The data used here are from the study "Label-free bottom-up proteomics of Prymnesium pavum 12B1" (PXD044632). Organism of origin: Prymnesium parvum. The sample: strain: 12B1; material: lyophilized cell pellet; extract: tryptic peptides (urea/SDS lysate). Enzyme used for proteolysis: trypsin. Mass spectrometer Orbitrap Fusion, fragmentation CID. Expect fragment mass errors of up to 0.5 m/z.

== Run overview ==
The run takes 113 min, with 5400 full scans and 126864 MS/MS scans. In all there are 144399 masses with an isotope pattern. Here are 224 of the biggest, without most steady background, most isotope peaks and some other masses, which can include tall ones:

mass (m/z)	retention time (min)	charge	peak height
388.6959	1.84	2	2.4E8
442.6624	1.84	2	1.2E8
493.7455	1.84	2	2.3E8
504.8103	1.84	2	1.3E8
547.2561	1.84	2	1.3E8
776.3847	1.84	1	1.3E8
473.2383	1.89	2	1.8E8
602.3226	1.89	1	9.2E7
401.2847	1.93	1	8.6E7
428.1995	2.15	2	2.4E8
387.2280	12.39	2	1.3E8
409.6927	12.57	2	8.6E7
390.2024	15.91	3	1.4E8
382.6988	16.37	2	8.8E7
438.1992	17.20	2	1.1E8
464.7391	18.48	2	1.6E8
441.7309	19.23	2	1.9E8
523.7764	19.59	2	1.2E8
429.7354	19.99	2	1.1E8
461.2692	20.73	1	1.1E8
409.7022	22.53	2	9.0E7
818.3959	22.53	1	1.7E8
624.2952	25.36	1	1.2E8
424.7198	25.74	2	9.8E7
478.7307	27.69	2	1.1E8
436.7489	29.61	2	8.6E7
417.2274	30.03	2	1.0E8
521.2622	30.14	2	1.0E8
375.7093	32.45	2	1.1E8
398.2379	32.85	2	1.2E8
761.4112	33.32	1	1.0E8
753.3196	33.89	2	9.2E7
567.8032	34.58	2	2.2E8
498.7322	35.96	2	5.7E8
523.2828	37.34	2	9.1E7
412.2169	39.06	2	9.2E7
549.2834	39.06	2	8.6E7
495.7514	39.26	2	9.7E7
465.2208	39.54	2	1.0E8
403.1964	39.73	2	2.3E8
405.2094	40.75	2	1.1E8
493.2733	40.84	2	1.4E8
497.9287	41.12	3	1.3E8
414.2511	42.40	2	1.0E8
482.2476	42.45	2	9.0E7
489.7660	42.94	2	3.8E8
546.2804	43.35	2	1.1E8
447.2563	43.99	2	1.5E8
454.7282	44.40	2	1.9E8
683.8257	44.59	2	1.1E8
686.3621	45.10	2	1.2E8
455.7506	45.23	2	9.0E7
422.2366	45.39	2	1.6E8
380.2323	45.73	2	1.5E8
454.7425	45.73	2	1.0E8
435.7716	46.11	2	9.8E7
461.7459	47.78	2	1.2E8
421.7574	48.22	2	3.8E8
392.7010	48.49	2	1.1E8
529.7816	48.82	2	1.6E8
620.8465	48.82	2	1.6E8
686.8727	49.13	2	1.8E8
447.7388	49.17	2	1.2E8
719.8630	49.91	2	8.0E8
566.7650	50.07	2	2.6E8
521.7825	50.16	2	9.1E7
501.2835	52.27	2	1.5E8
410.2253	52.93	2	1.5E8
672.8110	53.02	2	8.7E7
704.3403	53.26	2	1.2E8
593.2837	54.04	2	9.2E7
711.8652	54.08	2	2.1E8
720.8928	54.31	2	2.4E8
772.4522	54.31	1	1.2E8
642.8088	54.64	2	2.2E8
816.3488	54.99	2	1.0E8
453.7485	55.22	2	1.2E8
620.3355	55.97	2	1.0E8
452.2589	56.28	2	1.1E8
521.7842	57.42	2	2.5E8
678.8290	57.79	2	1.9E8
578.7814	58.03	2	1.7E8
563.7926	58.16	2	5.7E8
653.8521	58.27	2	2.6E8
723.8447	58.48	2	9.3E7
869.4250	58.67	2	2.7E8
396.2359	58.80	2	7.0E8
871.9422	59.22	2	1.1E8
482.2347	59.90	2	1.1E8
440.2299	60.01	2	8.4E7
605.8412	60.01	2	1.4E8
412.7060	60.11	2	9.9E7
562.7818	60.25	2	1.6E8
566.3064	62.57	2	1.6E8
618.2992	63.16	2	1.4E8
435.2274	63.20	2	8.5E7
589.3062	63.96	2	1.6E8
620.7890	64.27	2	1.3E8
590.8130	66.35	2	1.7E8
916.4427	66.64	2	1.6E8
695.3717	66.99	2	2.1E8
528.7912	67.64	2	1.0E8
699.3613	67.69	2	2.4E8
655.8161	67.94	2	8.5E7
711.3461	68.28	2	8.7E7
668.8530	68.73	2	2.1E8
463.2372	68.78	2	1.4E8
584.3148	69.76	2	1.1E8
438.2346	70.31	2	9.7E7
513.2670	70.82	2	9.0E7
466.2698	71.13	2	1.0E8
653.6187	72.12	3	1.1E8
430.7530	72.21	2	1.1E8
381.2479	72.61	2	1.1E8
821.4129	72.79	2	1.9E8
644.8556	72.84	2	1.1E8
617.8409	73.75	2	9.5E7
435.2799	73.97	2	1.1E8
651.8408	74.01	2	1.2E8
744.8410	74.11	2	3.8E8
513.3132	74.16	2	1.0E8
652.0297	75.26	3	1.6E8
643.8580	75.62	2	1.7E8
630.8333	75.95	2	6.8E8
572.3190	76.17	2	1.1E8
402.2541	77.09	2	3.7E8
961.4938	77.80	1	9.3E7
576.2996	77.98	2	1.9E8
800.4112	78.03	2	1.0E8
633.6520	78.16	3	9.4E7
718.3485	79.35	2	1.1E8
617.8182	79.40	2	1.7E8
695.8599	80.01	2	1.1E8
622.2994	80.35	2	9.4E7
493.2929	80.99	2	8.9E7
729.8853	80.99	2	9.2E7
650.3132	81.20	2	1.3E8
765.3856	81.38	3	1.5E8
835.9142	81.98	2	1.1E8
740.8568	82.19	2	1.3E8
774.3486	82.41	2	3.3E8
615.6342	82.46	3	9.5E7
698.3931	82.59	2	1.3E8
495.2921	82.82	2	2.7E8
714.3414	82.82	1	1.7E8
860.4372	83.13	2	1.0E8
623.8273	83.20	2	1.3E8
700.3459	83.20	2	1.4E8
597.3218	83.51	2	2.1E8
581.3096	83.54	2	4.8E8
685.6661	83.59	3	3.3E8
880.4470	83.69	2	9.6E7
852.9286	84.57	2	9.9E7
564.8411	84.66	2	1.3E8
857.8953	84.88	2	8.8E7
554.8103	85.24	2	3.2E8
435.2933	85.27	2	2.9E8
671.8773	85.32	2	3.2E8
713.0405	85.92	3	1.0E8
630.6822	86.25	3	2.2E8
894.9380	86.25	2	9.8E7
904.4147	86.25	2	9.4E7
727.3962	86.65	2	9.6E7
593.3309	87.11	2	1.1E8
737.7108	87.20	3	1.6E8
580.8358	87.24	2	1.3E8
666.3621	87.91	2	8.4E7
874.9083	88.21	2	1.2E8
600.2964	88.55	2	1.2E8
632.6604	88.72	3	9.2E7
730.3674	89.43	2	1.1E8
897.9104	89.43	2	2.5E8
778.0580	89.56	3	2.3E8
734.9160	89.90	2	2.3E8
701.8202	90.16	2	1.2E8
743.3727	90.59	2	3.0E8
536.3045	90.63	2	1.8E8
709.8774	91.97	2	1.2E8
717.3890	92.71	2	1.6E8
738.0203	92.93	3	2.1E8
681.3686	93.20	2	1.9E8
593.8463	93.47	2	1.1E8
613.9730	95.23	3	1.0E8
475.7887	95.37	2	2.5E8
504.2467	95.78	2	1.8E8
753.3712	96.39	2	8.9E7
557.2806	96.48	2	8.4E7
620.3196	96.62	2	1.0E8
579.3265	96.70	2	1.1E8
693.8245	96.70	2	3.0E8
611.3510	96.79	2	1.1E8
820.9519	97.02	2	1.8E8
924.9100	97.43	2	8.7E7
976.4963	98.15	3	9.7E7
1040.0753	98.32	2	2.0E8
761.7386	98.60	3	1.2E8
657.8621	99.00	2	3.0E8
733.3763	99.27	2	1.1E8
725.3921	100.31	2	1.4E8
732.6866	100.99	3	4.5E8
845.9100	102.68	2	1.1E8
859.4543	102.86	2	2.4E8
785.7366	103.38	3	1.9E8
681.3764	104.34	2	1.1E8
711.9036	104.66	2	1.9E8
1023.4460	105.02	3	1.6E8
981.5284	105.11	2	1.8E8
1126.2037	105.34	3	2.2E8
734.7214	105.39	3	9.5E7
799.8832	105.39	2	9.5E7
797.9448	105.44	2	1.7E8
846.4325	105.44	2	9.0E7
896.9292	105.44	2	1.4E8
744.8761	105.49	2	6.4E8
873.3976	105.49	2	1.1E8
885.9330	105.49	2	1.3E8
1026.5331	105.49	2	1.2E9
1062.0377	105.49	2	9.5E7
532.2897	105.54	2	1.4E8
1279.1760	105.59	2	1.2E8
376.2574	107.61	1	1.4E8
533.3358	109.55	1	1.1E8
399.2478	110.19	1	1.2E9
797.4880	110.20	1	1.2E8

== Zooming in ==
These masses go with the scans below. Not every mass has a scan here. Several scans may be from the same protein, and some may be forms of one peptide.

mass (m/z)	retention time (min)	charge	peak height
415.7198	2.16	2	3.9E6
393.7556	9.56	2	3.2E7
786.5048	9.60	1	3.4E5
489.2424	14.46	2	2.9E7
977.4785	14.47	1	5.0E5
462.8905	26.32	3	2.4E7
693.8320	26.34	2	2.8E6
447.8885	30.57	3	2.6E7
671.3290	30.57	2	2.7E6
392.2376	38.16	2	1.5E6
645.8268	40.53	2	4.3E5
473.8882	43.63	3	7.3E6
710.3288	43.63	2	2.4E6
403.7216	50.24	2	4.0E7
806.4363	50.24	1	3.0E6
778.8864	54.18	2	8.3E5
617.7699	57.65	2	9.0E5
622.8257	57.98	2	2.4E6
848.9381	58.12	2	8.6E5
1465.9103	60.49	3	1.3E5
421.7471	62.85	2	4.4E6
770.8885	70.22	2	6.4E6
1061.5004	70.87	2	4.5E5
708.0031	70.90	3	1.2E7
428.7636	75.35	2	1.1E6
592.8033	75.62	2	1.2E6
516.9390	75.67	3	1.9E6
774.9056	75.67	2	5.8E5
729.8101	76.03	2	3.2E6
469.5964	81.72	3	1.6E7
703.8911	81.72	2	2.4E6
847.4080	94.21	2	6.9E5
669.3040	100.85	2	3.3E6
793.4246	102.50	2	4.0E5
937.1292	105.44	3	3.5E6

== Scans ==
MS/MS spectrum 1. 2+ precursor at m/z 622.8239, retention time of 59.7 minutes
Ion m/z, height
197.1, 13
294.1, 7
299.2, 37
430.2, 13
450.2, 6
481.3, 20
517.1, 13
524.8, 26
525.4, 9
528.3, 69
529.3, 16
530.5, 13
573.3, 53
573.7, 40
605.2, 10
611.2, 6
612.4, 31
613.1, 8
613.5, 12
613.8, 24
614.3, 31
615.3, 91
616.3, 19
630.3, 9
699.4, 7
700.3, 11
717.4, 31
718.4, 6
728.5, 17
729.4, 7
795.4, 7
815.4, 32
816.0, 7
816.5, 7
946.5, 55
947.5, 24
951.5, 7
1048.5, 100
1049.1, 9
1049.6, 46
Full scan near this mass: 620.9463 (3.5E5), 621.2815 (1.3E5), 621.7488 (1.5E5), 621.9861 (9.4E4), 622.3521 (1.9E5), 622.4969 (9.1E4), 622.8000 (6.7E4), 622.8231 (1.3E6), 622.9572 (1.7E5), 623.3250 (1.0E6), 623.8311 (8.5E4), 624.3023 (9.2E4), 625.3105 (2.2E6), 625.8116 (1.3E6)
Fragment matches: y4 at 528.3, y5 +S at 615.3, y6 +L at 728.5, y7 +S at 815.4, y8 +M at 946.5, b3 +NAI at 299.2, b4 +M at 430.2, b5 +S at 517.1, b6 +L at 630.3, b7 +S at 717.4, b6-H2O at 612.4, b7-H2O at 699.4, b7-NH3 at 700.3, precursor-H2O^2 at 613.8, y4 13C at 529.3, y5 13C at 616.3, b7 13C at 718.4, y6 13C at 729.4, y8 13C at 947.5
Likeliest peptide: NAIMSLSPQQR
Conf.: 0.99
Lower-ranked matches: none
From: Serine racemase (AB1Y20_002161, A0AB34J9U8)

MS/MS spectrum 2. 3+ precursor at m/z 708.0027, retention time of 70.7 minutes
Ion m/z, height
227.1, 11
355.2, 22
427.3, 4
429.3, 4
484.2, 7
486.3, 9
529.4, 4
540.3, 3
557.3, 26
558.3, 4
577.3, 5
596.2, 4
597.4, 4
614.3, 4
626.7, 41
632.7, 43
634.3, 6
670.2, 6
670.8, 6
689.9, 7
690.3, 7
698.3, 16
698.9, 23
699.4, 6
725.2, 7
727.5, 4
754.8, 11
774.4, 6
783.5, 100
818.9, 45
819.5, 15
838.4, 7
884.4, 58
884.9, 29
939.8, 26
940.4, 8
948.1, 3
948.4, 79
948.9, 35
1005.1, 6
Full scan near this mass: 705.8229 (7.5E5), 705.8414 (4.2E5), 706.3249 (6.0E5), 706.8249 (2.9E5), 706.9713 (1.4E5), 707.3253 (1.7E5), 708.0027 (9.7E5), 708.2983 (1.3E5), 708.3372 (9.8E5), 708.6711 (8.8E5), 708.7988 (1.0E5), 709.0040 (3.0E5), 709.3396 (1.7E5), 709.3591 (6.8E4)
Fragment matches: y11^2 at 634.3, y13^2 +IQ at 754.8, y14^2 +G at 783.5, y15^2 +A at 818.9, y16^2 +M at 884.4, y17^2 +Q at 948.4, y17^3 at 632.7, y18^2 +L at 1005.1, b2 +IL at 227.1, b3 +Q at 355.2, b4 +M at 486.3, b5 +A at 557.3, b6 +G at 614.3, b7 +I at 727.5, y14-H2O^2 at 774.4, b6-H2O at 596.2, b6-NH3 at 597.4, b8-NH3 at 838.4, y12^2 or b12^2 at 698.3, y17-H2O^2 or y17-NH3^2 at 939.8, b5 13C at 558.3
Likeliest peptide: ILQMAGIQDC[+57.0215]YTASQGHTK
Conf.: 0.90
Lower-ranked matches: none
From: Small ribosomal subunit protein uS5 (AB1Y20_004069, A0AB34J8R8)

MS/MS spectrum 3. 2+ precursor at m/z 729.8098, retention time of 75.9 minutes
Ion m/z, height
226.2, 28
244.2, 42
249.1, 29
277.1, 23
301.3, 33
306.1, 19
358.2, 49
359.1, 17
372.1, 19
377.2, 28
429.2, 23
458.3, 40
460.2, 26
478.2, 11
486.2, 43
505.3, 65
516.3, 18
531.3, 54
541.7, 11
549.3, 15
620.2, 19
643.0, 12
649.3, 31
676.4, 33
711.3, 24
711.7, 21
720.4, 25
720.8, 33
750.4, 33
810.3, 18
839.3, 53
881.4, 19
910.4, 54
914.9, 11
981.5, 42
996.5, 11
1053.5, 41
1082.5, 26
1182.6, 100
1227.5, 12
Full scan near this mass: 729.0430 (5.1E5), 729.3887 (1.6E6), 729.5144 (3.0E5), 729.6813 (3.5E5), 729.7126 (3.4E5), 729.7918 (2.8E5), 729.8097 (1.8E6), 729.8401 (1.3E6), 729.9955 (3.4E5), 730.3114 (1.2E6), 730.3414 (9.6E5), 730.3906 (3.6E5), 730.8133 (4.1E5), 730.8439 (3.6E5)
Fragment matches: y4 at 516.3, y5 +C[+57.0215] at 676.4, y6 +Y at 839.3, y7 +A at 910.4, y8 +A at 981.5, y9 +T at 1082.5, y9^2 at 541.7, b2 +[+27.9949]-YN at 306.1, b3 +A at 377.2, b4 +T at 478.2, b5 +A at 549.3, b6 +A at 620.2, b10 at 1227.5, b11^2 +G at 643.0, b4-H2O at 460.2, b5-H2O at 531.3, precursor-H2O^2 at 720.8
Likeliest peptide: [+27.9949]-YNATAAYC[+57.0215]HFGR
Conf.: 0.85
Lower-ranked matches: none
From: methionine adenosyltransferase (AB1Y20_005107, A0AB34J5M7)

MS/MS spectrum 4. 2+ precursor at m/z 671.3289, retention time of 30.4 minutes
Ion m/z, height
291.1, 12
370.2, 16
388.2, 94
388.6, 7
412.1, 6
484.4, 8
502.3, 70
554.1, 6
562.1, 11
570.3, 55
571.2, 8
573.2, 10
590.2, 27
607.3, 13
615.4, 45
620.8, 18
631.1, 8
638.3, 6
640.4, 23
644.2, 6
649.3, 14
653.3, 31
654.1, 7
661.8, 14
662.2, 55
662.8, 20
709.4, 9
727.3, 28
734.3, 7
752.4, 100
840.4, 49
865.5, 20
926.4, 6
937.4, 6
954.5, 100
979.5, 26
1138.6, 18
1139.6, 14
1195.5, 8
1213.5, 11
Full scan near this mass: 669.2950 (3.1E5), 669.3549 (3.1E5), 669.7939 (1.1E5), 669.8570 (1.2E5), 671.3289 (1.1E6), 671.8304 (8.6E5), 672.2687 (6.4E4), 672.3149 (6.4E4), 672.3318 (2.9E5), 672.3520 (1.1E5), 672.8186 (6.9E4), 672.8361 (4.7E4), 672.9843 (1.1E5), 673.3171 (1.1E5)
Fragment matches: y3 +SGK at 291.1, y4 +P at 388.2, y5 +N at 502.3, y6 +I at 615.4, y7 +H at 752.4, y8 +L at 865.5, y9 +N at 979.5, y10^2 +C[+57.0215] at 570.3, y11^2 +T at 620.8, b5 at 590.2, b6 +H at 727.3, b7 +I at 840.4, b8 +N at 954.5, b10 +PS at 1138.6, b11 +G at 1195.5, y4-H2O at 370.2, y7-H2O at 734.3, b5-NH3 at 573.2, b6-H2O at 709.4, b8-NH3 at 937.4, a8 at 926.4, precursor-H2O^2 at 662.2
Likeliest peptide: TTC[+57.0215]NLHINPSGK
Conf.: 0.99
Lower-ranked matches: none
From: methionine adenosyltransferase (AB1Y20_005107, A0AB34J5M7)

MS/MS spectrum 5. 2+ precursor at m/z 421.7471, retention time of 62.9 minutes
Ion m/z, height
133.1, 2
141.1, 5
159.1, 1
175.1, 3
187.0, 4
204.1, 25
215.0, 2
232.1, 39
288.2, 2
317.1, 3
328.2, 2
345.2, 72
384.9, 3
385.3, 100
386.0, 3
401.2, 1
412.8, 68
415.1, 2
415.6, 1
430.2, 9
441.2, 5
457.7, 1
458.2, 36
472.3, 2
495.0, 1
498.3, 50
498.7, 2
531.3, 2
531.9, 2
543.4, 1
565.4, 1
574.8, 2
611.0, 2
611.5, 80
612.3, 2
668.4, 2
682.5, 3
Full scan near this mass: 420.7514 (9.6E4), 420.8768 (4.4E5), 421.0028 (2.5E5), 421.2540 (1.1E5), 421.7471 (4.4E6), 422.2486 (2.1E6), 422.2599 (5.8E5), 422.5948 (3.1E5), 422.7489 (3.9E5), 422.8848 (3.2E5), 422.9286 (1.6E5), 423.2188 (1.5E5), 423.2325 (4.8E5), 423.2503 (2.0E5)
Fragment matches: y1 +R at 175.1, y2 +I at 288.2, y3 +P at 385.3, y4 +I at 498.3, y5 +L at 611.5, y6 +A at 682.5, b2 +C[+57.0215]A at 232.1, b3 +L at 345.2, b4 +I at 458.2, b6 +PI at 668.4, b3-NH3 at 328.2, a1 at 133.1, a2 at 204.1, a3 at 317.1, a4 at 430.2, precursor-H2O^2 at 412.8, y5 13C at 612.3
Likeliest peptide: C[+57.0215]ALIPIR
Conf.: 0.99
Lower-ranked matches: none
From: Small ribosomal subunit protein uS5 (AB1Y20_004069, A0AB34J8R8)

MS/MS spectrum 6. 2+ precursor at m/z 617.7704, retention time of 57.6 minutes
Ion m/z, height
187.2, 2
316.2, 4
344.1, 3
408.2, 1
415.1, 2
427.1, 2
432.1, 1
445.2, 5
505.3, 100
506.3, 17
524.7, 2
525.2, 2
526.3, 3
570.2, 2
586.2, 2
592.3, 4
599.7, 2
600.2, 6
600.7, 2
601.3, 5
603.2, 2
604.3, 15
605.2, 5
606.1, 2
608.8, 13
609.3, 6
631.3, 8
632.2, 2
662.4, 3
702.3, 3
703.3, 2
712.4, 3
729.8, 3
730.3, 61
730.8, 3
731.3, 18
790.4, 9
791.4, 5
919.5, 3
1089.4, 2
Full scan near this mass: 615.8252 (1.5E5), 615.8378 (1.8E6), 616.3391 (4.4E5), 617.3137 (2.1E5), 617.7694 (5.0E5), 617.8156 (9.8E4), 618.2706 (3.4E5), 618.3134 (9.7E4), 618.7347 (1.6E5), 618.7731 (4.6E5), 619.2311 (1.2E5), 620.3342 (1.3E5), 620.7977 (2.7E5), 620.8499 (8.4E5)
Fragment matches: y3 +C[+57.0215]TK at 408.2, y4 +P at 505.3, y5 +V at 604.3, y6 +W at 790.4, y7 +E at 919.5, y8^2 +E at 524.7, b3 +GEE at 316.2, b4 +E at 445.2, b5 +W at 631.3, b6 +V at 730.3, b4-H2O at 427.1, b6-H2O at 712.4, a5 at 603.2, a6 at 702.3, precursor-H2O^2 at 608.8, y4 13C at 506.3, y5 13C at 605.2, b5 13C at 632.2, y6 13C at 791.4
Likeliest peptide: GEEEWVPC[+57.0215]TK
Conf.: 0.99
Lower-ranked matches: none
From: Small ribosomal subunit protein uS5 (AB1Y20_004069, A0AB34J8R8)

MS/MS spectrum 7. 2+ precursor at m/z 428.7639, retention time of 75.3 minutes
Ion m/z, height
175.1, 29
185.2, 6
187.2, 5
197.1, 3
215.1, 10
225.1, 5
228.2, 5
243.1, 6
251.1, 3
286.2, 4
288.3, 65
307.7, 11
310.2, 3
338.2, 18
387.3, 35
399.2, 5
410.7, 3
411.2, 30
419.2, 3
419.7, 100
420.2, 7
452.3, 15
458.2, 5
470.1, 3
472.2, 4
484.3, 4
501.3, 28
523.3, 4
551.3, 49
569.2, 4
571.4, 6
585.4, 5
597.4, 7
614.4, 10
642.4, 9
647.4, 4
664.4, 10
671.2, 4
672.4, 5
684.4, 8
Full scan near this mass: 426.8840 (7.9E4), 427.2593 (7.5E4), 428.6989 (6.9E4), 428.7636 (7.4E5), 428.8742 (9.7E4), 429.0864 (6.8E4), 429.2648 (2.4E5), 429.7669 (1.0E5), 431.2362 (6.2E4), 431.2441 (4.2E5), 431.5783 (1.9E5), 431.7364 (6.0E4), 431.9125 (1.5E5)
Fragment matches: y1 +R at 175.1, y2 +L at 288.3, y3 +V at 387.3, y4 +N at 501.3, y5 +L at 614.4, y5^2 at 307.7, b2 +EL at 243.1, b5 +LNV at 569.2, y4-NH3 at 484.3, y5-NH3 at 597.4, b2-H2O at 225.1, b3-H2O at 338.2, b4-H2O at 452.3, b5-H2O at 551.3, b6-H2O at 664.4, a2 at 215.1, precursor-H2O^2 at 419.7
Likeliest peptide: ELLNVLR
Conf.: 0.80
Lower-ranked matches: none

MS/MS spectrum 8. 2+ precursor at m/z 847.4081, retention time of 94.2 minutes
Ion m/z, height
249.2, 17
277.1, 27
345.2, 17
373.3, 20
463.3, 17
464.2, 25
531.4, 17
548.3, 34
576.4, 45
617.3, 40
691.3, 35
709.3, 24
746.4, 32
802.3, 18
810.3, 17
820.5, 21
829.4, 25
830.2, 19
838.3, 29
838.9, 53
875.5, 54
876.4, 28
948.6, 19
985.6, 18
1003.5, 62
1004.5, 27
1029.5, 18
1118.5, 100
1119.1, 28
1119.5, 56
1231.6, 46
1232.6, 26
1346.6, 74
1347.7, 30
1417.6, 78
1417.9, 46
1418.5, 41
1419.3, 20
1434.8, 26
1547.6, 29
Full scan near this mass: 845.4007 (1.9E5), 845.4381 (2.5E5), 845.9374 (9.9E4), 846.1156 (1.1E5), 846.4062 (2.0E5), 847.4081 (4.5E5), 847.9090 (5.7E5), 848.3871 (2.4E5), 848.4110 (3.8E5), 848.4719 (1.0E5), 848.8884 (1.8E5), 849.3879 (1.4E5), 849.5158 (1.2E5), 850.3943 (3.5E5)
Fragment matches: y3 +LIK at 373.3, y5 +DE at 617.3, y6 +E at 746.4, y7 +E at 875.5, y8 +Q at 1003.5, y9 +D at 1118.5, y10 +L at 1231.6, y11 +D at 1346.6, y12 +A at 1417.6, y12^2 at 709.3, b2 +YL at 277.1, b4 +AD at 463.3, b5 +L at 576.4, b6 +D at 691.3, b8 +QE at 948.6, b12 at 1434.8, b13 +I at 1547.6, y8-H2O at 985.6, b7-NH3 at 802.3, a2 at 249.2, a5 at 548.3, precursor-H2O^2 at 838.9, y7 13C at 876.4, y8 13C at 1004.5, y10 13C at 1232.6, y11 13C at 1347.7
Likeliest peptide: YLADLDQEEDELIK
Conf.: 0.99
Lower-ranked matches: none
From: Ubiquitin-like domain-containing protein (AB1Y20_001126, A0AB34K7C0)

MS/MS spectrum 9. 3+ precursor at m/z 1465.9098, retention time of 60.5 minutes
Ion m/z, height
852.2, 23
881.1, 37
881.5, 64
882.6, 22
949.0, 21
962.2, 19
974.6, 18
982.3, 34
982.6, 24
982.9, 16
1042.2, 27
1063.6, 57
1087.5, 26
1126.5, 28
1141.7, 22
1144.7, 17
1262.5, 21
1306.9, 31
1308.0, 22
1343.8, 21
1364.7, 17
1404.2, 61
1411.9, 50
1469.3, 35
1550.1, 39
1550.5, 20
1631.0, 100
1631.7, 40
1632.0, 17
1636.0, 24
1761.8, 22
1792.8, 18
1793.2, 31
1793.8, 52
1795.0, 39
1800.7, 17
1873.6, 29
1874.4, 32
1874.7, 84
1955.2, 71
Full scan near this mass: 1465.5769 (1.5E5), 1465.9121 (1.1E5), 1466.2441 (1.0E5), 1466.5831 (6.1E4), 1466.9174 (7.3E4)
Fragment matches: no ion series assigned
Likeliest peptide: no peptide assigned

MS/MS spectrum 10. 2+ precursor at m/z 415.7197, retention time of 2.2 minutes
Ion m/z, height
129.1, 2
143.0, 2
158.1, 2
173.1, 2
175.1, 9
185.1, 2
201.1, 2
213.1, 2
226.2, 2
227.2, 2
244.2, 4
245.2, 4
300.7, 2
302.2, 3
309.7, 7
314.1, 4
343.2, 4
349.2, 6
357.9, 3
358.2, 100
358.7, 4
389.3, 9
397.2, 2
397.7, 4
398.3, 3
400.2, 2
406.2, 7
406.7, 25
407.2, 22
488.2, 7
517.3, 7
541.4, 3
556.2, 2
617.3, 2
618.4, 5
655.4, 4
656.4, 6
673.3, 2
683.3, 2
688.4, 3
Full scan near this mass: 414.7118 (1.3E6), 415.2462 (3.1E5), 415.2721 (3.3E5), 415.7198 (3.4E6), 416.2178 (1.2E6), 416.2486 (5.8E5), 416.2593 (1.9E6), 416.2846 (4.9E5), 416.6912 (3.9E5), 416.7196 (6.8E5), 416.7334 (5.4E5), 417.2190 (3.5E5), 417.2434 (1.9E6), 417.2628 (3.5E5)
Fragment matches: y1 +R at 175.1, y3 +VD at 389.3, y4 +K at 517.3, y5 +T at 618.4, y5^2 at 309.7, y6^2 +P at 358.2, b2 +DP at 213.1, b3 +T at 314.1, b5 +KV at 541.4, b6 +D at 656.4, y1-NH3 at 158.1, a2 at 185.1, precursor-H2O^2 at 406.7
Likeliest peptide: DPTKVDR
Conf.: 0.95
Lower-ranked matches: none
From: methionine adenosyltransferase (AB1Y20_005107, A0AB34J5M7)

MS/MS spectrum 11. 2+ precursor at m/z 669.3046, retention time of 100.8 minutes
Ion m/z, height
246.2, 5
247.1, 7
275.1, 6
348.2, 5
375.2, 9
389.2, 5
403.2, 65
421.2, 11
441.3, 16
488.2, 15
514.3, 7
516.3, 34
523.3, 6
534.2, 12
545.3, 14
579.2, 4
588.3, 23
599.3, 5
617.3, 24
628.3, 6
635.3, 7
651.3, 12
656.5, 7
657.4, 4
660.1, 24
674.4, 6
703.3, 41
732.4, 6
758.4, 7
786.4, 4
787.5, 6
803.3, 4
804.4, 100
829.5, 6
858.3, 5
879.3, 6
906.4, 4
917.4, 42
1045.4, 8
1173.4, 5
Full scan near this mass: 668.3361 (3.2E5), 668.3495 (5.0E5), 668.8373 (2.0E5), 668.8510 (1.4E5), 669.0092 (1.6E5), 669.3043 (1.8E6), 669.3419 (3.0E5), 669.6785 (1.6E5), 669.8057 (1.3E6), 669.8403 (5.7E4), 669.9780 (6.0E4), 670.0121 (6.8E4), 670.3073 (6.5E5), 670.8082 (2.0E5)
Fragment matches: y3 +FM[+15.9949]K at 441.3, y4 +F at 588.3, y5 +D at 703.3, y6 +T at 804.4, y7 +I at 917.4, y8 +Q at 1045.4, y8^2 at 523.3, b3 +EYQ at 421.2, b4 +I at 534.2, b5 +T at 635.3, y6-H2O at 786.4, y6-NH3 at 787.5, y8-H2O^2 at 514.3, b2-H2O at 275.1, b4-H2O at 516.3, b5-H2O at 617.3, b6-H2O at 732.4, b7-H2O at 879.3, b9-H2O at 1173.4, precursor-H2O^2 at 660.1
Likeliest peptide: EYQITDFFM[+15.9949]K
Conf.: 0.99
Lower-ranked matches: none
From: Small ribosomal subunit protein uS5 (AB1Y20_004069, A0AB34J8R8)

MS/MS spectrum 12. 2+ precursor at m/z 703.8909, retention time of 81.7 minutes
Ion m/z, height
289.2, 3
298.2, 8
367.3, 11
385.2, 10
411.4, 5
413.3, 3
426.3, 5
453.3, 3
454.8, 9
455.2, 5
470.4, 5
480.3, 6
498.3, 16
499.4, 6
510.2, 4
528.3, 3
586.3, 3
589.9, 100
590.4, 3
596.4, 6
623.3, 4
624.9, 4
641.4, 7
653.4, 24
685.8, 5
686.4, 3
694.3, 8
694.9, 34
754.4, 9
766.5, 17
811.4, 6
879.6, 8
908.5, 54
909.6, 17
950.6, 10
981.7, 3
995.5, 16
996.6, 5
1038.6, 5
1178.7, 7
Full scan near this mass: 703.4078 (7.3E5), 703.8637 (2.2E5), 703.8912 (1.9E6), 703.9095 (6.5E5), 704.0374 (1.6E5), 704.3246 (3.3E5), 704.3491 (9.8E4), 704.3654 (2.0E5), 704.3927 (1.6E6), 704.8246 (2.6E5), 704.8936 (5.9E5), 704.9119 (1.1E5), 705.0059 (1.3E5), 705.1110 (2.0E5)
Fragment matches: y3 +AAK at 289.2, y4 +H at 426.3, y6 +GI at 596.4, y7 +G at 653.4, y8 +L at 766.5, y9 +I at 879.6, y10 +A at 950.6, y12 +PM at 1178.7, y12^2 at 589.9, b5 at 528.3, b6 +I at 641.4, b7 +L at 754.4, b8 +G at 811.4, b10 +GI at 981.7, b5-H2O at 510.2, b6-H2O at 623.3, a3 at 298.2, precursor-H2O^2 at 694.9
Likeliest peptide: EVPMAILGGIHAAK
Conf.: 0.99
Lower-ranked matches: none
From: Small ribosomal subunit protein uS5 (AB1Y20_004069, A0AB34J8R8)

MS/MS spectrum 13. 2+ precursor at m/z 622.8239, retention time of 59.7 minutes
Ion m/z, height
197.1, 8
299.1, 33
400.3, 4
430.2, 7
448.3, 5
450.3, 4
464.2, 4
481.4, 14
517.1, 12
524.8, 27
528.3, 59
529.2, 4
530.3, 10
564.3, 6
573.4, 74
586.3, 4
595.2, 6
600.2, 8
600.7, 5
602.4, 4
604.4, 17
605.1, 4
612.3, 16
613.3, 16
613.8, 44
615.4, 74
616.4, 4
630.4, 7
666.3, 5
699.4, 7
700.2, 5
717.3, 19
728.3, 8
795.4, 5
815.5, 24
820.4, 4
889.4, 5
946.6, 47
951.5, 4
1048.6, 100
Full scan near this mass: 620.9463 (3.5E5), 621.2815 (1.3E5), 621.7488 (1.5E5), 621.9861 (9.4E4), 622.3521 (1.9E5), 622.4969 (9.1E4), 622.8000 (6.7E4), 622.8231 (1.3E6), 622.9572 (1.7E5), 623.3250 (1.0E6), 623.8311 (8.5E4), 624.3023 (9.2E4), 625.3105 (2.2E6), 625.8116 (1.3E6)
The same precursor as scan 1 and at about the same time. The peaks in common include that scan's b5, b6, b7, y4, y5, y6, y7 and y8.
Fragment matches: y4 at 528.3, y5 +S at 615.4, y6 +L at 728.3, y7 +S at 815.5, y8 +M at 946.6, y9^2 +I at 530.3, b3 +NAI at 299.1, b4 +M at 430.2, b5 +S at 517.1, b6 +L at 630.4, b7 +S at 717.3, b6-H2O at 612.3, b6-NH3 at 613.3, b7-H2O at 699.4, a6 at 602.4, precursor-H2O^2 at 613.8, y4 13C at 529.2, y5 13C at 616.4
Likeliest peptide: NAIMSLSPQQR
Conf.: 0.99
Lower-ranked matches: none
From: Serine racemase (AB1Y20_002161, A0AB34J9U8)

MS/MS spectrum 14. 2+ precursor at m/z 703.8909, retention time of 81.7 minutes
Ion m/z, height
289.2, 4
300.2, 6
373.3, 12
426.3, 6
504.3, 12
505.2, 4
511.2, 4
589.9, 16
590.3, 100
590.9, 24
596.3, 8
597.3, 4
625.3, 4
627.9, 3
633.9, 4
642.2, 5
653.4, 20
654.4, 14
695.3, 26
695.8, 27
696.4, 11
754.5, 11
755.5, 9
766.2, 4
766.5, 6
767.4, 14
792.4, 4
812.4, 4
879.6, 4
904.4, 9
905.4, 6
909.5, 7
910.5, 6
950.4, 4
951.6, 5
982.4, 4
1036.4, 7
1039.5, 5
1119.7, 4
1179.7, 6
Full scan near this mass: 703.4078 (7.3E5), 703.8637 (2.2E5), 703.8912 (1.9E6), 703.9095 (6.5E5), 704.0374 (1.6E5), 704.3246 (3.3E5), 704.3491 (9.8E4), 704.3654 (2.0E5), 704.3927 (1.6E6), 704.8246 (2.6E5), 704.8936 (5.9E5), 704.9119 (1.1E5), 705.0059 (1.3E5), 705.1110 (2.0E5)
The same precursor as scan 12 and at about the same time. Shared peaks include scan 12's b7, y3, y4, y6, y7, y8, y9 and y12^2.
Fragment matches: y3 +AAK at 289.2, y4 +H at 426.3, y6 +GI at 596.3, y7 +G at 653.4, y8 +L at 766.5, y9 +I at 879.6, y12^2 +PMA at 589.9, b7 at 754.5, precursor-NH3^2 at 695.8, y6 13C at 597.3
Likeliest peptide: EVPMAILGGIHAAK
Conf.: 0.99
Lower-ranked matches: none
From: Small ribosomal subunit protein uS5 (AB1Y20_004069, A0AB34J8R8)

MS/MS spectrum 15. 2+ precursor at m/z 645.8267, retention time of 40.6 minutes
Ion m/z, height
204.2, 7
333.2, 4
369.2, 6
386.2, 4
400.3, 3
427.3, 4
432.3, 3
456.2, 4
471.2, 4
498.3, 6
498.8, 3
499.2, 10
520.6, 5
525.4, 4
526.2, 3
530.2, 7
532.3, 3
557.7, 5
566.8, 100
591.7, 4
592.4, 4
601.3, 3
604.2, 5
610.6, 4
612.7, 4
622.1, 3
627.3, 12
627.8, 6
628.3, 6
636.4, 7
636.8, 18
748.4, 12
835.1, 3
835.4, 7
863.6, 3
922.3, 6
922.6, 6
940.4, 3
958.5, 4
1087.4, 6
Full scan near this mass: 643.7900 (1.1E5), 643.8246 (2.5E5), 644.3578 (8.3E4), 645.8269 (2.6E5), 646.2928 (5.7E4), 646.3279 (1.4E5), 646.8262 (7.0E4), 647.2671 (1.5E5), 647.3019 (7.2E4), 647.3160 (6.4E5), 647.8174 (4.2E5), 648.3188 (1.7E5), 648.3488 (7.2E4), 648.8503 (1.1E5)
Fragment matches: y2 +GK at 204.2, y3 +E at 333.2, y6 +SIA at 604.2, y8 +GS at 748.4, y9 +S at 835.4, y10 +S at 922.6, y12^2 +PL at 566.8, b4 at 369.2, b5 +S at 456.2, b11 at 958.5, b12 +E at 1087.4, y4-H2O at 386.2, y5-H2O at 499.2, b6-H2O at 525.4, precursor-H2O^2 at 636.8
Likeliest peptide: SAPLSSGSSIAEGK
Conf.: 0.99
Lower-ranked matches: none
From: Ubiquitin-like domain-containing protein (AB1Y20_001126, A0AB34K7C0)

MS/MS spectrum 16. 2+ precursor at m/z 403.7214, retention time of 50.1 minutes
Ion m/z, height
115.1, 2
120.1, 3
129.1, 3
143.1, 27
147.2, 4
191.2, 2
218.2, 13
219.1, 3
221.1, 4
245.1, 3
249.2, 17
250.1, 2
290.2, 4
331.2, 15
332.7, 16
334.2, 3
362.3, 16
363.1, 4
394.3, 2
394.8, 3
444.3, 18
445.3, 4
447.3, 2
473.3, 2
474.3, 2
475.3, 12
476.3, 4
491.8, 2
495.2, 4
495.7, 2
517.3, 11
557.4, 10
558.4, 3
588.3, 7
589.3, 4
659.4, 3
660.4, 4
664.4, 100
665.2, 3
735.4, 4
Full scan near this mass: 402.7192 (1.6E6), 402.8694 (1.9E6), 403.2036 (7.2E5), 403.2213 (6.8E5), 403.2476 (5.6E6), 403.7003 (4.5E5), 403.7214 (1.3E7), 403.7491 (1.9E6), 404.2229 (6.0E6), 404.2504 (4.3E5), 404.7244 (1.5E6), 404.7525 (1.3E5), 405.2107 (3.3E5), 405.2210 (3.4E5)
Fragment matches: y1 +K at 147.2, y2 +A at 218.2, y3 +L at 331.2, y5 +DA at 517.3, y6 +F at 664.4, y6^2 at 332.7, y7 +A at 735.4, b2 +AA at 143.1, b3 +F at 290.2, b5 +DA at 476.3, b6 +L at 589.3, b7 +A at 660.4, y1-H2O at 129.1, a2 at 115.1, precursor-H2O^2 at 394.8, immonium F at 120.1
Likeliest peptide: AAFDALAK
Conf.: 0.99
Lower-ranked matches: none
From: Small ribosomal subunit protein uS5 (AB1Y20_004069, A0AB34J8R8)

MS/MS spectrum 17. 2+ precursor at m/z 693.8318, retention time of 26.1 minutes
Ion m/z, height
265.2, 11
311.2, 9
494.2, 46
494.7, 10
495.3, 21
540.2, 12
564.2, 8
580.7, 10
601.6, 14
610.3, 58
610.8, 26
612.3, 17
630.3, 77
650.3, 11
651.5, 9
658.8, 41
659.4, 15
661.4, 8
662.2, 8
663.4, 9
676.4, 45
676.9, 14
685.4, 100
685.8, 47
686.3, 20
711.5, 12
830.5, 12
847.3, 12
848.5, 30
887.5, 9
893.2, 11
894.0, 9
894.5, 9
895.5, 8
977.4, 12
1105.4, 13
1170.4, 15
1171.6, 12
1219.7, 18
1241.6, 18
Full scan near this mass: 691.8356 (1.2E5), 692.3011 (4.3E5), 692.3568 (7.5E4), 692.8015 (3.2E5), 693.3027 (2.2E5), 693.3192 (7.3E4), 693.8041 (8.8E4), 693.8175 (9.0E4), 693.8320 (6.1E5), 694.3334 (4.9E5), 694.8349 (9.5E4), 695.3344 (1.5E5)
Fragment matches: y4 at 494.2, y7 +HTD at 847.3, y10^2 +NQE at 610.3, b5 at 540.2, b8 +HTD at 893.2, b3-H2O at 265.2, precursor-NH3^2 at 685.8
Likeliest peptide: APNQEHTDYLAK
Conf.: 0.90
Lower-ranked matches: none
From: Small ribosomal subunit protein uS5 (AB1Y20_004069, A0AB34J8R8)

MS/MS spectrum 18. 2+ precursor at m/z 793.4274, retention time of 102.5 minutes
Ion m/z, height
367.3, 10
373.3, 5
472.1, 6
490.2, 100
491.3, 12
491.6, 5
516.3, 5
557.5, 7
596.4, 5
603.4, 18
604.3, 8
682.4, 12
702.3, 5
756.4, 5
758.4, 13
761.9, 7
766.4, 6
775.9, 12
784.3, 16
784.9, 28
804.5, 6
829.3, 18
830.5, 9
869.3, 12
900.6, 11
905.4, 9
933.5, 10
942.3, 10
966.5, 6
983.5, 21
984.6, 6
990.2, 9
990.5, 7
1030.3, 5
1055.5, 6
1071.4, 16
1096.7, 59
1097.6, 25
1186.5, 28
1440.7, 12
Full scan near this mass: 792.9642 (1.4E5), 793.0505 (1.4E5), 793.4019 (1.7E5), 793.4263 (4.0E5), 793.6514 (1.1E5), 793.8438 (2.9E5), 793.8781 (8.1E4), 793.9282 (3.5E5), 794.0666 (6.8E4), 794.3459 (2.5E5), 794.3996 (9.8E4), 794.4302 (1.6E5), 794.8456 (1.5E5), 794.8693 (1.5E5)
Fragment matches: y4 at 490.2, y5 +L at 603.4, y6 +V at 702.3, y7 +Q at 830.5, b5 at 557.5, b7 +AQ at 756.4, b9 +QV at 983.5, b10 +L at 1096.7, b9-NH3 at 966.5, precursor-H2O^2 at 784.3, y4 13C at 491.3, y5 13C at 604.3, b9 13C at 984.6, b10 13C at 1097.6
Likeliest peptide: GLLLC[+57.0215]AQQVLPSMR
Conf.: 0.90
Lower-ranked matches: none
From: Uncharacterized protein (AB1Y20_012038, A0AB34IQX5)

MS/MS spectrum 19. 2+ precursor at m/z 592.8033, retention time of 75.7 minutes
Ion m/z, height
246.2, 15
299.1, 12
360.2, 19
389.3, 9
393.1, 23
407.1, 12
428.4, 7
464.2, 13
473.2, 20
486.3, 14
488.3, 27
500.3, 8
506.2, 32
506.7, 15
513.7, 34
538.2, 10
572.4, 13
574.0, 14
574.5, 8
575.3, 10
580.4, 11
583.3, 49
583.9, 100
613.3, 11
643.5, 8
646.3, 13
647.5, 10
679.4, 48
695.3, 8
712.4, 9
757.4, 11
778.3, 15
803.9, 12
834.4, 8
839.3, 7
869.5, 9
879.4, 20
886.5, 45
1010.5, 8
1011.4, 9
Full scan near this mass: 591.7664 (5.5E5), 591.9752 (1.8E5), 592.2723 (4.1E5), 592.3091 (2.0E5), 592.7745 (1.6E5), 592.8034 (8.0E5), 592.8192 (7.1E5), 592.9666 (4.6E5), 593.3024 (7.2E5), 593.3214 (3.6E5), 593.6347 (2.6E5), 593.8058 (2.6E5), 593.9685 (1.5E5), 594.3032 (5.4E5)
Fragment matches: y2 +AR at 246.2, y3 +F at 393.1, y4 +A at 464.2, y6 +NT at 679.4, y7 +V at 778.3, y8 +T at 879.4, y9^2 +F at 513.7, b4 at 407.1, b5 +V at 506.2, b10 at 1010.5, b5-H2O at 488.3, precursor-H2O^2 at 583.9
Likeliest peptide: SAFTVNTAFAR
Conf.: 0.99
Lower-ranked matches: none
From: ER membrane protein complex subunit 4 (AB1Y20_016842, A0AB34I9M5)

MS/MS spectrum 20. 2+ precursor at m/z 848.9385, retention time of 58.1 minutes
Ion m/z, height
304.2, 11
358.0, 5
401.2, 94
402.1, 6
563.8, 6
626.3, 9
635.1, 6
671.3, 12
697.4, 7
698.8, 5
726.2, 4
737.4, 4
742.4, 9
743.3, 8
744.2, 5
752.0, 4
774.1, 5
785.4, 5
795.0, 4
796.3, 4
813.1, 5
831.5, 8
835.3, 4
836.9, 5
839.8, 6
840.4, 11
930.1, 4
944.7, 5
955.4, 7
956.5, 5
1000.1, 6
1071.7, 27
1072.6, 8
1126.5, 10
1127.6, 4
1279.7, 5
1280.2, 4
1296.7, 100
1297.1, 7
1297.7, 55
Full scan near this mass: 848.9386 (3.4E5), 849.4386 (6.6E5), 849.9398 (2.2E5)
Fragment matches: y3 +PGM at 304.2, y4 +P at 401.2, y6 +PK at 626.3, y9 +SNQ at 955.4, b4 at 358.0, b7 +SLL at 671.3, b8 +A at 742.4, b11 +SNQ at 1071.7, b13 +PK at 1296.7, b14^2 +P at 697.4, b13-NH3 at 1279.7, precursor-H2O^2 at 839.8, y4 13C at 402.1, y9 13C at 956.5, b11 13C at 1072.6
Likeliest peptide: RGGSSLLASNQPKPPGM
Conf.: 0.90
Lower-ranked matches: none
From: Small ribosomal subunit protein uS5 (AB1Y20_004069, A0AB34J8R8)

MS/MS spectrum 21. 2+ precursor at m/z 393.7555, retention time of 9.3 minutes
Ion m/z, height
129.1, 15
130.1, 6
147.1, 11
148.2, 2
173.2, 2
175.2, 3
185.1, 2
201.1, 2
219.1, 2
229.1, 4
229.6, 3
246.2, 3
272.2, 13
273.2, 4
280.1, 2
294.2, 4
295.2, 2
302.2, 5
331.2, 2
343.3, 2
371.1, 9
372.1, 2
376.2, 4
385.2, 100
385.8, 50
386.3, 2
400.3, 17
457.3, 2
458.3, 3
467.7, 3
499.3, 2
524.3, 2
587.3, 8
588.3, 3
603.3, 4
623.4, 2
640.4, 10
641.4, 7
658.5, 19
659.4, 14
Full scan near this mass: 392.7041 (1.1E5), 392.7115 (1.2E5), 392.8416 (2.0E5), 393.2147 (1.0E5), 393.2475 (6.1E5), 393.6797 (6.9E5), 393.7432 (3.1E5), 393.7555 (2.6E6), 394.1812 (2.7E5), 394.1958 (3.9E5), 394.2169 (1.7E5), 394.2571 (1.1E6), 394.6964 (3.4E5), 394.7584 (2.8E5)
Fragment matches: y1 +K at 147.1, y2 +V at 246.2, y4 +VL at 458.3, y4^2 at 229.6, y5 +E at 587.3, y5^2 at 294.2, y6 +A at 658.5, b6 at 640.4, y1-H2O at 129.1, y2-NH3 at 229.1, b5-NH3 at 524.3, b6-NH3 at 623.4, a4 at 400.3, precursor-H2O^2 at 385.2, y5 13C at 588.3
Likeliest peptide: KAEVLVK
Conf.: 0.85
Lower-ranked matches: none
From: methionine adenosyltransferase (AB1Y20_005107, A0AB34J5M7)

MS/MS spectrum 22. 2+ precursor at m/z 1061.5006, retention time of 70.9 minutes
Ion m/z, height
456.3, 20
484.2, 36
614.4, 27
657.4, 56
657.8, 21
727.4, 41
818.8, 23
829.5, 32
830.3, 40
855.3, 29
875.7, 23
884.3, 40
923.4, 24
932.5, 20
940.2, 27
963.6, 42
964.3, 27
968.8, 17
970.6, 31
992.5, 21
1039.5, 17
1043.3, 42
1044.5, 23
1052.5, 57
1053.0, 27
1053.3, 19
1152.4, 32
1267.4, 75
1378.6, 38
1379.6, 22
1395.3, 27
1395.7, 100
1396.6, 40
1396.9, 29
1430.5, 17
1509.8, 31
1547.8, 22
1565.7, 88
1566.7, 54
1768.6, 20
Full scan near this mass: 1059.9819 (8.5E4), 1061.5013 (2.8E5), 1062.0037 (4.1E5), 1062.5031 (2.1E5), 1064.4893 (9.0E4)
The same neutral mass as scan 2, at another charge and at about the same time. Recurring here: scan 2's b6, b7, y15^2 and y16^2.
Fragment matches: y6 at 657.4, y8 +TA at 829.5, y9 +Y at 992.5, y10 +C[+57.0215] at 1152.4, y11 +D at 1267.4, y12 +Q at 1395.7, y14 +GI at 1565.7, y15^2 +A at 818.8, y16^2 +M at 884.3, b6 at 614.4, b7 +I at 727.4, b8 +Q at 855.3, b9 +D at 970.6, y14-H2O at 1547.8, precursor-H2O^2 at 1052.5, y12 13C at 1396.6, y14 13C at 1566.7
Likeliest peptide: ILQMAGIQDC[+57.0215]YTASQGHTK
Conf.: 0.99
Lower-ranked matches: none
From: Small ribosomal subunit protein uS5 (AB1Y20_004069, A0AB34J8R8)

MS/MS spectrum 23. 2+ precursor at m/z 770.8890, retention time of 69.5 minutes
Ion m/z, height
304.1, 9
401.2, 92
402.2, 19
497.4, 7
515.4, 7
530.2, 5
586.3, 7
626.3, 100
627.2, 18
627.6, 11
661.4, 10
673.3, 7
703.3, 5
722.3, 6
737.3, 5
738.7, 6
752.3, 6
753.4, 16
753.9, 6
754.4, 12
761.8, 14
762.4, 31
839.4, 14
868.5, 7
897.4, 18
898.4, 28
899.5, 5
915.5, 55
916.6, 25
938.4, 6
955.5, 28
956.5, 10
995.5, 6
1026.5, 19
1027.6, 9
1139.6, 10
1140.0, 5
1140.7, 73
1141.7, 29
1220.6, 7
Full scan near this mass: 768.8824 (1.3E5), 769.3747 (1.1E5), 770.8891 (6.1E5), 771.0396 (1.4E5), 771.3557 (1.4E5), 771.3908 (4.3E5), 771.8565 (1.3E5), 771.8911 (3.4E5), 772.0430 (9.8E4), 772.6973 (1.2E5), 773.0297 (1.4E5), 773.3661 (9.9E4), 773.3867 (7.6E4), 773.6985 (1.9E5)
Compared with scan 20, the neutral mass is about 156.10 Da lighter. The peaks in common include that scan's y3, y4, y6 and y9. Moved by the same mass: scan 20's b7 to 515.4 (b6 here), b8 to 586.3 (b7 here), b11 to 915.5 (b10 here), b13 to 1140.7 (b12 here).
Fragment matches: y3 +PGM at 304.1, y4 +P at 401.2, y6 +PK at 626.3, y7 +Q at 754.4, y8 +N at 868.5, y9 +S at 955.5, y10 +A at 1026.5, y11 +L at 1139.6, b5 at 402.2, b6 +L at 515.4, b7 +A at 586.3, b8 +S at 673.3, b10 +NQ at 915.5, b12 +PK at 1140.7, y7-NH3 at 737.3, y9-NH3 at 938.4, y13-H2O^2 at 661.4, b6-H2O at 497.4, b10-H2O at 897.4, b10-NH3 at 898.4, b11-NH3 at 995.5, b13-NH3 at 1220.6, precursor-H2O^2 at 761.8, y6 13C at 627.2, b10-NH3 13C at 899.5, b10 13C at 916.6, y9 13C at 956.5, y10 13C at 1027.6, b12 13C at 1141.7
Likeliest peptide: GGSSLLASNQPKPPGM
Conf.: 0.99
Lower-ranked matches: none
From: Small ribosomal subunit protein uS5 (AB1Y20_004069, A0AB34J8R8)

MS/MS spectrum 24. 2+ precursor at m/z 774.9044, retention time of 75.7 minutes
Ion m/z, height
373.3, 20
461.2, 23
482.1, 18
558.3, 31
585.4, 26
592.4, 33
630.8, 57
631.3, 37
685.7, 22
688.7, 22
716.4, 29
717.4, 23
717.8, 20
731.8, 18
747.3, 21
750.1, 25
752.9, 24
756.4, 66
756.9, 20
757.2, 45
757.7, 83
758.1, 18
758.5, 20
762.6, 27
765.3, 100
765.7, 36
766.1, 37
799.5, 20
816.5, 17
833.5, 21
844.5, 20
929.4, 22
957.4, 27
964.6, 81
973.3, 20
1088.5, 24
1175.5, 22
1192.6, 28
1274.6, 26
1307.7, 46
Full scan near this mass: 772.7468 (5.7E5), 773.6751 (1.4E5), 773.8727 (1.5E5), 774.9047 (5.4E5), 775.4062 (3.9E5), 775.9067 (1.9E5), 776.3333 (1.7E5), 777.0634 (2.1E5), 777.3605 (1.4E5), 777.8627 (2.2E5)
Fragment matches: y4 at 461.2, y5 +M at 592.4, y7 +QI at 833.5, y8 +M at 964.6, y10 +EV at 1192.6, y11 +D at 1307.7, b5 at 585.4, b6 +M at 716.4, b7 +Q at 844.5, b8 +I at 957.4, b9 +M at 1088.5, b10 +S at 1175.5, b11 +V at 1274.6, y7-NH3 or a7 at 816.5, precursor-H2O^2 at 766.1
Likeliest peptide: LKDEVMQIMSVQK
Conf.: 0.99
Lower-ranked matches: none
From: Small ribosomal subunit protein uS5 (AB1Y20_004069, A0AB34J8R8)

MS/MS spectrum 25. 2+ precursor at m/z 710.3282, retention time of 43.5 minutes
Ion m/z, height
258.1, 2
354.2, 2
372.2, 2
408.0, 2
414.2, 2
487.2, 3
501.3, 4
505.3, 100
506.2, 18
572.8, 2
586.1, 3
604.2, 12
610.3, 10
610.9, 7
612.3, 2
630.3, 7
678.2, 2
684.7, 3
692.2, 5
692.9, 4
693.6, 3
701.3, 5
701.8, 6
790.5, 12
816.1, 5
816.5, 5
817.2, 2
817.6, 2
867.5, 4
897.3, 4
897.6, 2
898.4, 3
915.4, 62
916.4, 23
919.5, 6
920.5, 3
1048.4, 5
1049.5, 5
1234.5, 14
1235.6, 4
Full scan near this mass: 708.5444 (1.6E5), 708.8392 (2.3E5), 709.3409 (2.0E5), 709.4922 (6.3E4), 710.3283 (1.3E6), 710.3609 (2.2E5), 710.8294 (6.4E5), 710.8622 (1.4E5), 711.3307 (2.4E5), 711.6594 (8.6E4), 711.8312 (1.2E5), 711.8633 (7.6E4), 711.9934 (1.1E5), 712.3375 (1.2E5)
Relative to scan 6, the neutral mass is about 185.12 Da heavier. Shared peaks include that scan's y4, y5, y6 and y7. Moved by the same mass: scan 6's b3 to 501.3 (b5 here), b4 to 630.3 (b6 here), b5 to 816.5 (b7 here), b6 to 915.4 (b8 here).
Fragment matches: y4 at 505.3, y5 +V at 604.2, y6 +W at 790.5, y7 +E at 919.5, y8 +E at 1048.4, y10 +GE at 1234.5, b4 at 372.2, b5 +E at 501.3, b6 +E at 630.3, b7 +W at 816.5, b8 +V at 915.4, y4-H2O at 487.2, b4-H2O at 354.2, b6-H2O at 612.3, y4 13C at 506.2, b8 13C at 916.4, y7 13C at 920.5, y10 13C at 1235.6
Likeliest peptide: GKGEEEWVPC[+57.0215]TK
Conf.: 0.99
Lower-ranked matches: none
From: Small ribosomal subunit protein uS5 (AB1Y20_004069, A0AB34J8R8)

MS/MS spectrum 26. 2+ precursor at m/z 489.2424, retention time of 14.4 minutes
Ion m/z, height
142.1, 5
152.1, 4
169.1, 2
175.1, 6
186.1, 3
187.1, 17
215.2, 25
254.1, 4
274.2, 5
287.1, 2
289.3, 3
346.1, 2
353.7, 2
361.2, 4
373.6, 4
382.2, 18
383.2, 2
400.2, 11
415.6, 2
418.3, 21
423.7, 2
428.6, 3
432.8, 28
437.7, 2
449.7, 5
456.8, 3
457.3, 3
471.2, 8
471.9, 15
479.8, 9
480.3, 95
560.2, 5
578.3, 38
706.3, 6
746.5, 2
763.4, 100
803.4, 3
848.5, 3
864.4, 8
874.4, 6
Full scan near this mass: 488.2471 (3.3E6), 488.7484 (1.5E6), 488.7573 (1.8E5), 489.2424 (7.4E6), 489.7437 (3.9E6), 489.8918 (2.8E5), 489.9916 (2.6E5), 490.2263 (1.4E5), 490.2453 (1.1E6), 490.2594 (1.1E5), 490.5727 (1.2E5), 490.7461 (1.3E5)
Fragment matches: y1 +R at 175.1, y2 +V at 274.2, y3 +S at 361.2, y4 +G at 418.3, y5 +C[+57.0215] at 578.3, y6 +Q at 706.3, y6^2 at 353.7, y7 +G at 763.4, y8 +T at 864.4, y8^2 at 432.8, b2 +LT at 215.2, b4 +GQ at 400.2, b5 +C[+57.0215] at 560.2, b8 +GSV at 803.4, b3-H2O at 254.1, a2 at 187.1, y7^2 or b4-H2O at 382.2, precursor-H2O^2 at 480.3
Likeliest peptide: LTGQC[+57.0215]GSVR
Conf.: 0.99
Lower-ranked matches: none
From: Small ribosomal subunit protein uS5 (AB1Y20_004069, A0AB34J8R8)

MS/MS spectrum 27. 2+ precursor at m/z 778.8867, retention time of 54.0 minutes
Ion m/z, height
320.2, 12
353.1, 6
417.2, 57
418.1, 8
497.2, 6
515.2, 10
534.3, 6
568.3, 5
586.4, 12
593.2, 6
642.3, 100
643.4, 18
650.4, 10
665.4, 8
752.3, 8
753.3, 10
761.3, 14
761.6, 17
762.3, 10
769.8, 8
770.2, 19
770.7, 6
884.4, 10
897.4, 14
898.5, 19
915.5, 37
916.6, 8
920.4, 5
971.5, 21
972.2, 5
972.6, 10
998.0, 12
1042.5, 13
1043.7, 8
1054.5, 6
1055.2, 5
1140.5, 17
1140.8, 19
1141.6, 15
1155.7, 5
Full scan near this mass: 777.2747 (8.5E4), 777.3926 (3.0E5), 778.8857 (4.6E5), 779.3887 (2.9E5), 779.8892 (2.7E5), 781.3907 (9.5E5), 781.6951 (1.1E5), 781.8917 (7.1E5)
Compared with scan 23, the neutral mass is about 16.00 Da heavier. Recurring here: scan 23's b6, b7, b10 and b12. Shifted by that mass: scan 23's y3 to 320.2, y4 to 417.2, y6 to 642.3, y8 to 884.4, y9 to 971.5.
Fragment matches: y3 +PGM[+15.9949] at 320.2, y4 +P at 417.2, y6 +PK at 642.3, y8 +NQ at 884.4, y9 +S at 971.5, y10 +A at 1042.5, y11 +L at 1155.7, b6 at 515.2, b7 +A at 586.4, b10 +SNQ at 915.5, b12 +PK at 1140.8, y7-H2O at 752.3, y7-NH3 at 753.3, b6-H2O at 497.2, b7-H2O at 568.3, b10-H2O at 897.4, b10-NH3 at 898.5, precursor-H2O^2 at 769.8, y4 13C at 418.1, y6 13C at 643.4, b10 13C at 916.6, b12 13C at 1141.6
Likeliest peptide: GGSSLLASNQPKPPGM[+15.9949]
Conf.: 0.99
Lower-ranked matches: none
From: Small ribosomal subunit protein uS5 (AB1Y20_004069, A0AB34J8R8)

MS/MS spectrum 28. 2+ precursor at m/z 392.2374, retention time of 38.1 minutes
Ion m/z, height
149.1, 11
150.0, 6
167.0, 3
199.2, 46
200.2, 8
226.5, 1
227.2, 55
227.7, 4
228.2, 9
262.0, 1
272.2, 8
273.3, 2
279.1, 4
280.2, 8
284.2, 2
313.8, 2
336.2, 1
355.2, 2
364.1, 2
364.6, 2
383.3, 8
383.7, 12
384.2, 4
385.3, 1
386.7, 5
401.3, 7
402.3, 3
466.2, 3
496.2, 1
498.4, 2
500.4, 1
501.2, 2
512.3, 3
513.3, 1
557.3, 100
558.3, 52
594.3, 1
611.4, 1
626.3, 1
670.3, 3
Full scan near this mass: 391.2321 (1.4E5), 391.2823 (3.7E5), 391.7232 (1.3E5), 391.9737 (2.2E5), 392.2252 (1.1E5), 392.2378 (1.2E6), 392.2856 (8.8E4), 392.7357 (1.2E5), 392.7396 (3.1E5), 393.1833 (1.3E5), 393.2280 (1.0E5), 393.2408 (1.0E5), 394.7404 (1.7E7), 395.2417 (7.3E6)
Fragment matches: y2 +PR at 272.2, y3 +E at 401.3, y5 +GV at 557.3, y5^2 at 279.1, y6 +I at 670.3, b2 +II at 227.2, b3 +G at 284.2, b5 +VE at 512.3, a2 at 199.2
Likeliest peptide: IIGVEPR
Conf.: 0.99
Lower-ranked matches: none
From: Serine racemase (AB1Y20_002161, A0AB34J9U8)

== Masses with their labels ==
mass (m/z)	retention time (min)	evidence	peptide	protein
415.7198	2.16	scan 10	DPTKVDR	methionine adenosyltransferase (A0AB34J5M7)
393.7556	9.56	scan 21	KAEVLVK	methionine adenosyltransferase (A0AB34J5M7)
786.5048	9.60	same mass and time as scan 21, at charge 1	KAEVLVK	methionine adenosyltransferase (A0AB34J5M7)
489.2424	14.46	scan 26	LTGQC[+57.0215]GSVR	Small ribosomal subunit protein uS5 (A0AB34J8R8)
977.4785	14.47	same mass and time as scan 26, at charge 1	LTGQC[+57.0215]GSVR	Small ribosomal subunit protein uS5 (A0AB34J8R8)
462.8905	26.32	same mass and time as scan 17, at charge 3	APNQEHTDYLAK	Small ribosomal subunit protein uS5 (A0AB34J8R8)
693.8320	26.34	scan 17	APNQEHTDYLAK	Small ribosomal subunit protein uS5 (A0AB34J8R8)
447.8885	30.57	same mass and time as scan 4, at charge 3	TTC[+57.0215]NLHINPSGK	methionine adenosyltransferase (A0AB34J5M7)
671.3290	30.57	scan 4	TTC[+57.0215]NLHINPSGK	methionine adenosyltransferase (A0AB34J5M7)
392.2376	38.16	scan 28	IIGVEPR	Serine racemase (A0AB34J9U8)
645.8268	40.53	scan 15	SAPLSSGSSIAEGK	Ubiquitin-like domain-containing protein (A0AB34K7C0)
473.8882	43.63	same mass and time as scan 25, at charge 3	GKGEEEWVPC[+57.0215]TK	Small ribosomal subunit protein uS5 (A0AB34J8R8)
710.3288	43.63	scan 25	GKGEEEWVPC[+57.0215]TK	Small ribosomal subunit protein uS5 (A0AB34J8R8)
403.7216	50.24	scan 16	AAFDALAK	Small ribosomal subunit protein uS5 (A0AB34J8R8)
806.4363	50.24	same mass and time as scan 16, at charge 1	AAFDALAK	Small ribosomal subunit protein uS5 (A0AB34J8R8)
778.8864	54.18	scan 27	GGSSLLASNQPKPPGM[+15.9949]	Small ribosomal subunit protein uS5 (A0AB34J8R8)
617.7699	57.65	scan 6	GEEEWVPC[+57.0215]TK	Small ribosomal subunit protein uS5 (A0AB34J8R8)
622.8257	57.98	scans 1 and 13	NAIMSLSPQQR	Serine racemase (A0AB34J9U8)
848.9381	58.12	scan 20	RGGSSLLASNQPKPPGM	Small ribosomal subunit protein uS5 (A0AB34J8R8)
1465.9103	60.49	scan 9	unknown	-
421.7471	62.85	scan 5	C[+57.0215]ALIPIR	Small ribosomal subunit protein uS5 (A0AB34J8R8)
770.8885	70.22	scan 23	GGSSLLASNQPKPPGM	Small ribosomal subunit protein uS5 (A0AB34J8R8)
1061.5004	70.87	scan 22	ILQMAGIQDC[+57.0215]YTASQGHTK	Small ribosomal subunit protein uS5 (A0AB34J8R8)
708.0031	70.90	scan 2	ILQMAGIQDC[+57.0215]YTASQGHTK	Small ribosomal subunit protein uS5 (A0AB34J8R8)
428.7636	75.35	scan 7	ELLNVLR (uncertain)	-
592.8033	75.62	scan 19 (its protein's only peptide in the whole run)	SAFTVNTAFAR	ER membrane protein complex subunit 4 (A0AB34I9M5) (rests on one peptide)
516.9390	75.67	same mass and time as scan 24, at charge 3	LKDEVMQIMSVQK	Small ribosomal subunit protein uS5 (A0AB34J8R8)
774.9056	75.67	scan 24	LKDEVMQIMSVQK	Small ribosomal subunit protein uS5 (A0AB34J8R8)
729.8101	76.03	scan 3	[+27.9949]-YNATAAYC[+57.0215]HFGR	methionine adenosyltransferase (A0AB34J5M7)
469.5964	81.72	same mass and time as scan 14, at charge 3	EVPMAILGGIHAAK	Small ribosomal subunit protein uS5 (A0AB34J8R8)
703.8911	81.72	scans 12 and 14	EVPMAILGGIHAAK	Small ribosomal subunit protein uS5 (A0AB34J8R8)
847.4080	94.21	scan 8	YLADLDQEEDELIK	Ubiquitin-like domain-containing protein (A0AB34K7C0)
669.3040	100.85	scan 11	EYQITDFFM[+15.9949]K	Small ribosomal subunit protein uS5 (A0AB34J8R8)
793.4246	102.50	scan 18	GLLLC[+57.0215]AQQVLPSMR	Uncharacterized protein (A0AB34IQX5)
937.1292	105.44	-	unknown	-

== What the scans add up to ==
- Scans 1, 13 and 28: 2 peptides of Serine racemase (AB1Y20_002161, A0AB34J9U8). These scans cover residues 97-107 and 239-245 of its 457 residues.
- Scans 2, 5, 6, 11, 12, 14, 16, 17, 20, 22, 23, 24, 25, 26 and 27: 12 peptides of Small ribosomal subunit protein uS5 (AB1Y20_004069, A0AB34J8R8). These scans cover residues 42-53, 78-87, 90-102, 134-154, 172-180, 201-219, 227-234, 252-263 and 269-285 of its 285 residues.
- Scans 3, 4, 10 and 21: 4 peptides of methionine adenosyltransferase (AB1Y20_005107, A0AB34J5M7). These scans cover residues 280-291, 328-334, 415-426 and 464-470 of its 473 residues.
- Scans 8 and 15: 2 peptides of Ubiquitin-like domain-containing protein (AB1Y20_001126, A0AB34K7C0). These scans cover residues 32-45 and 748-761 of its 801 residues.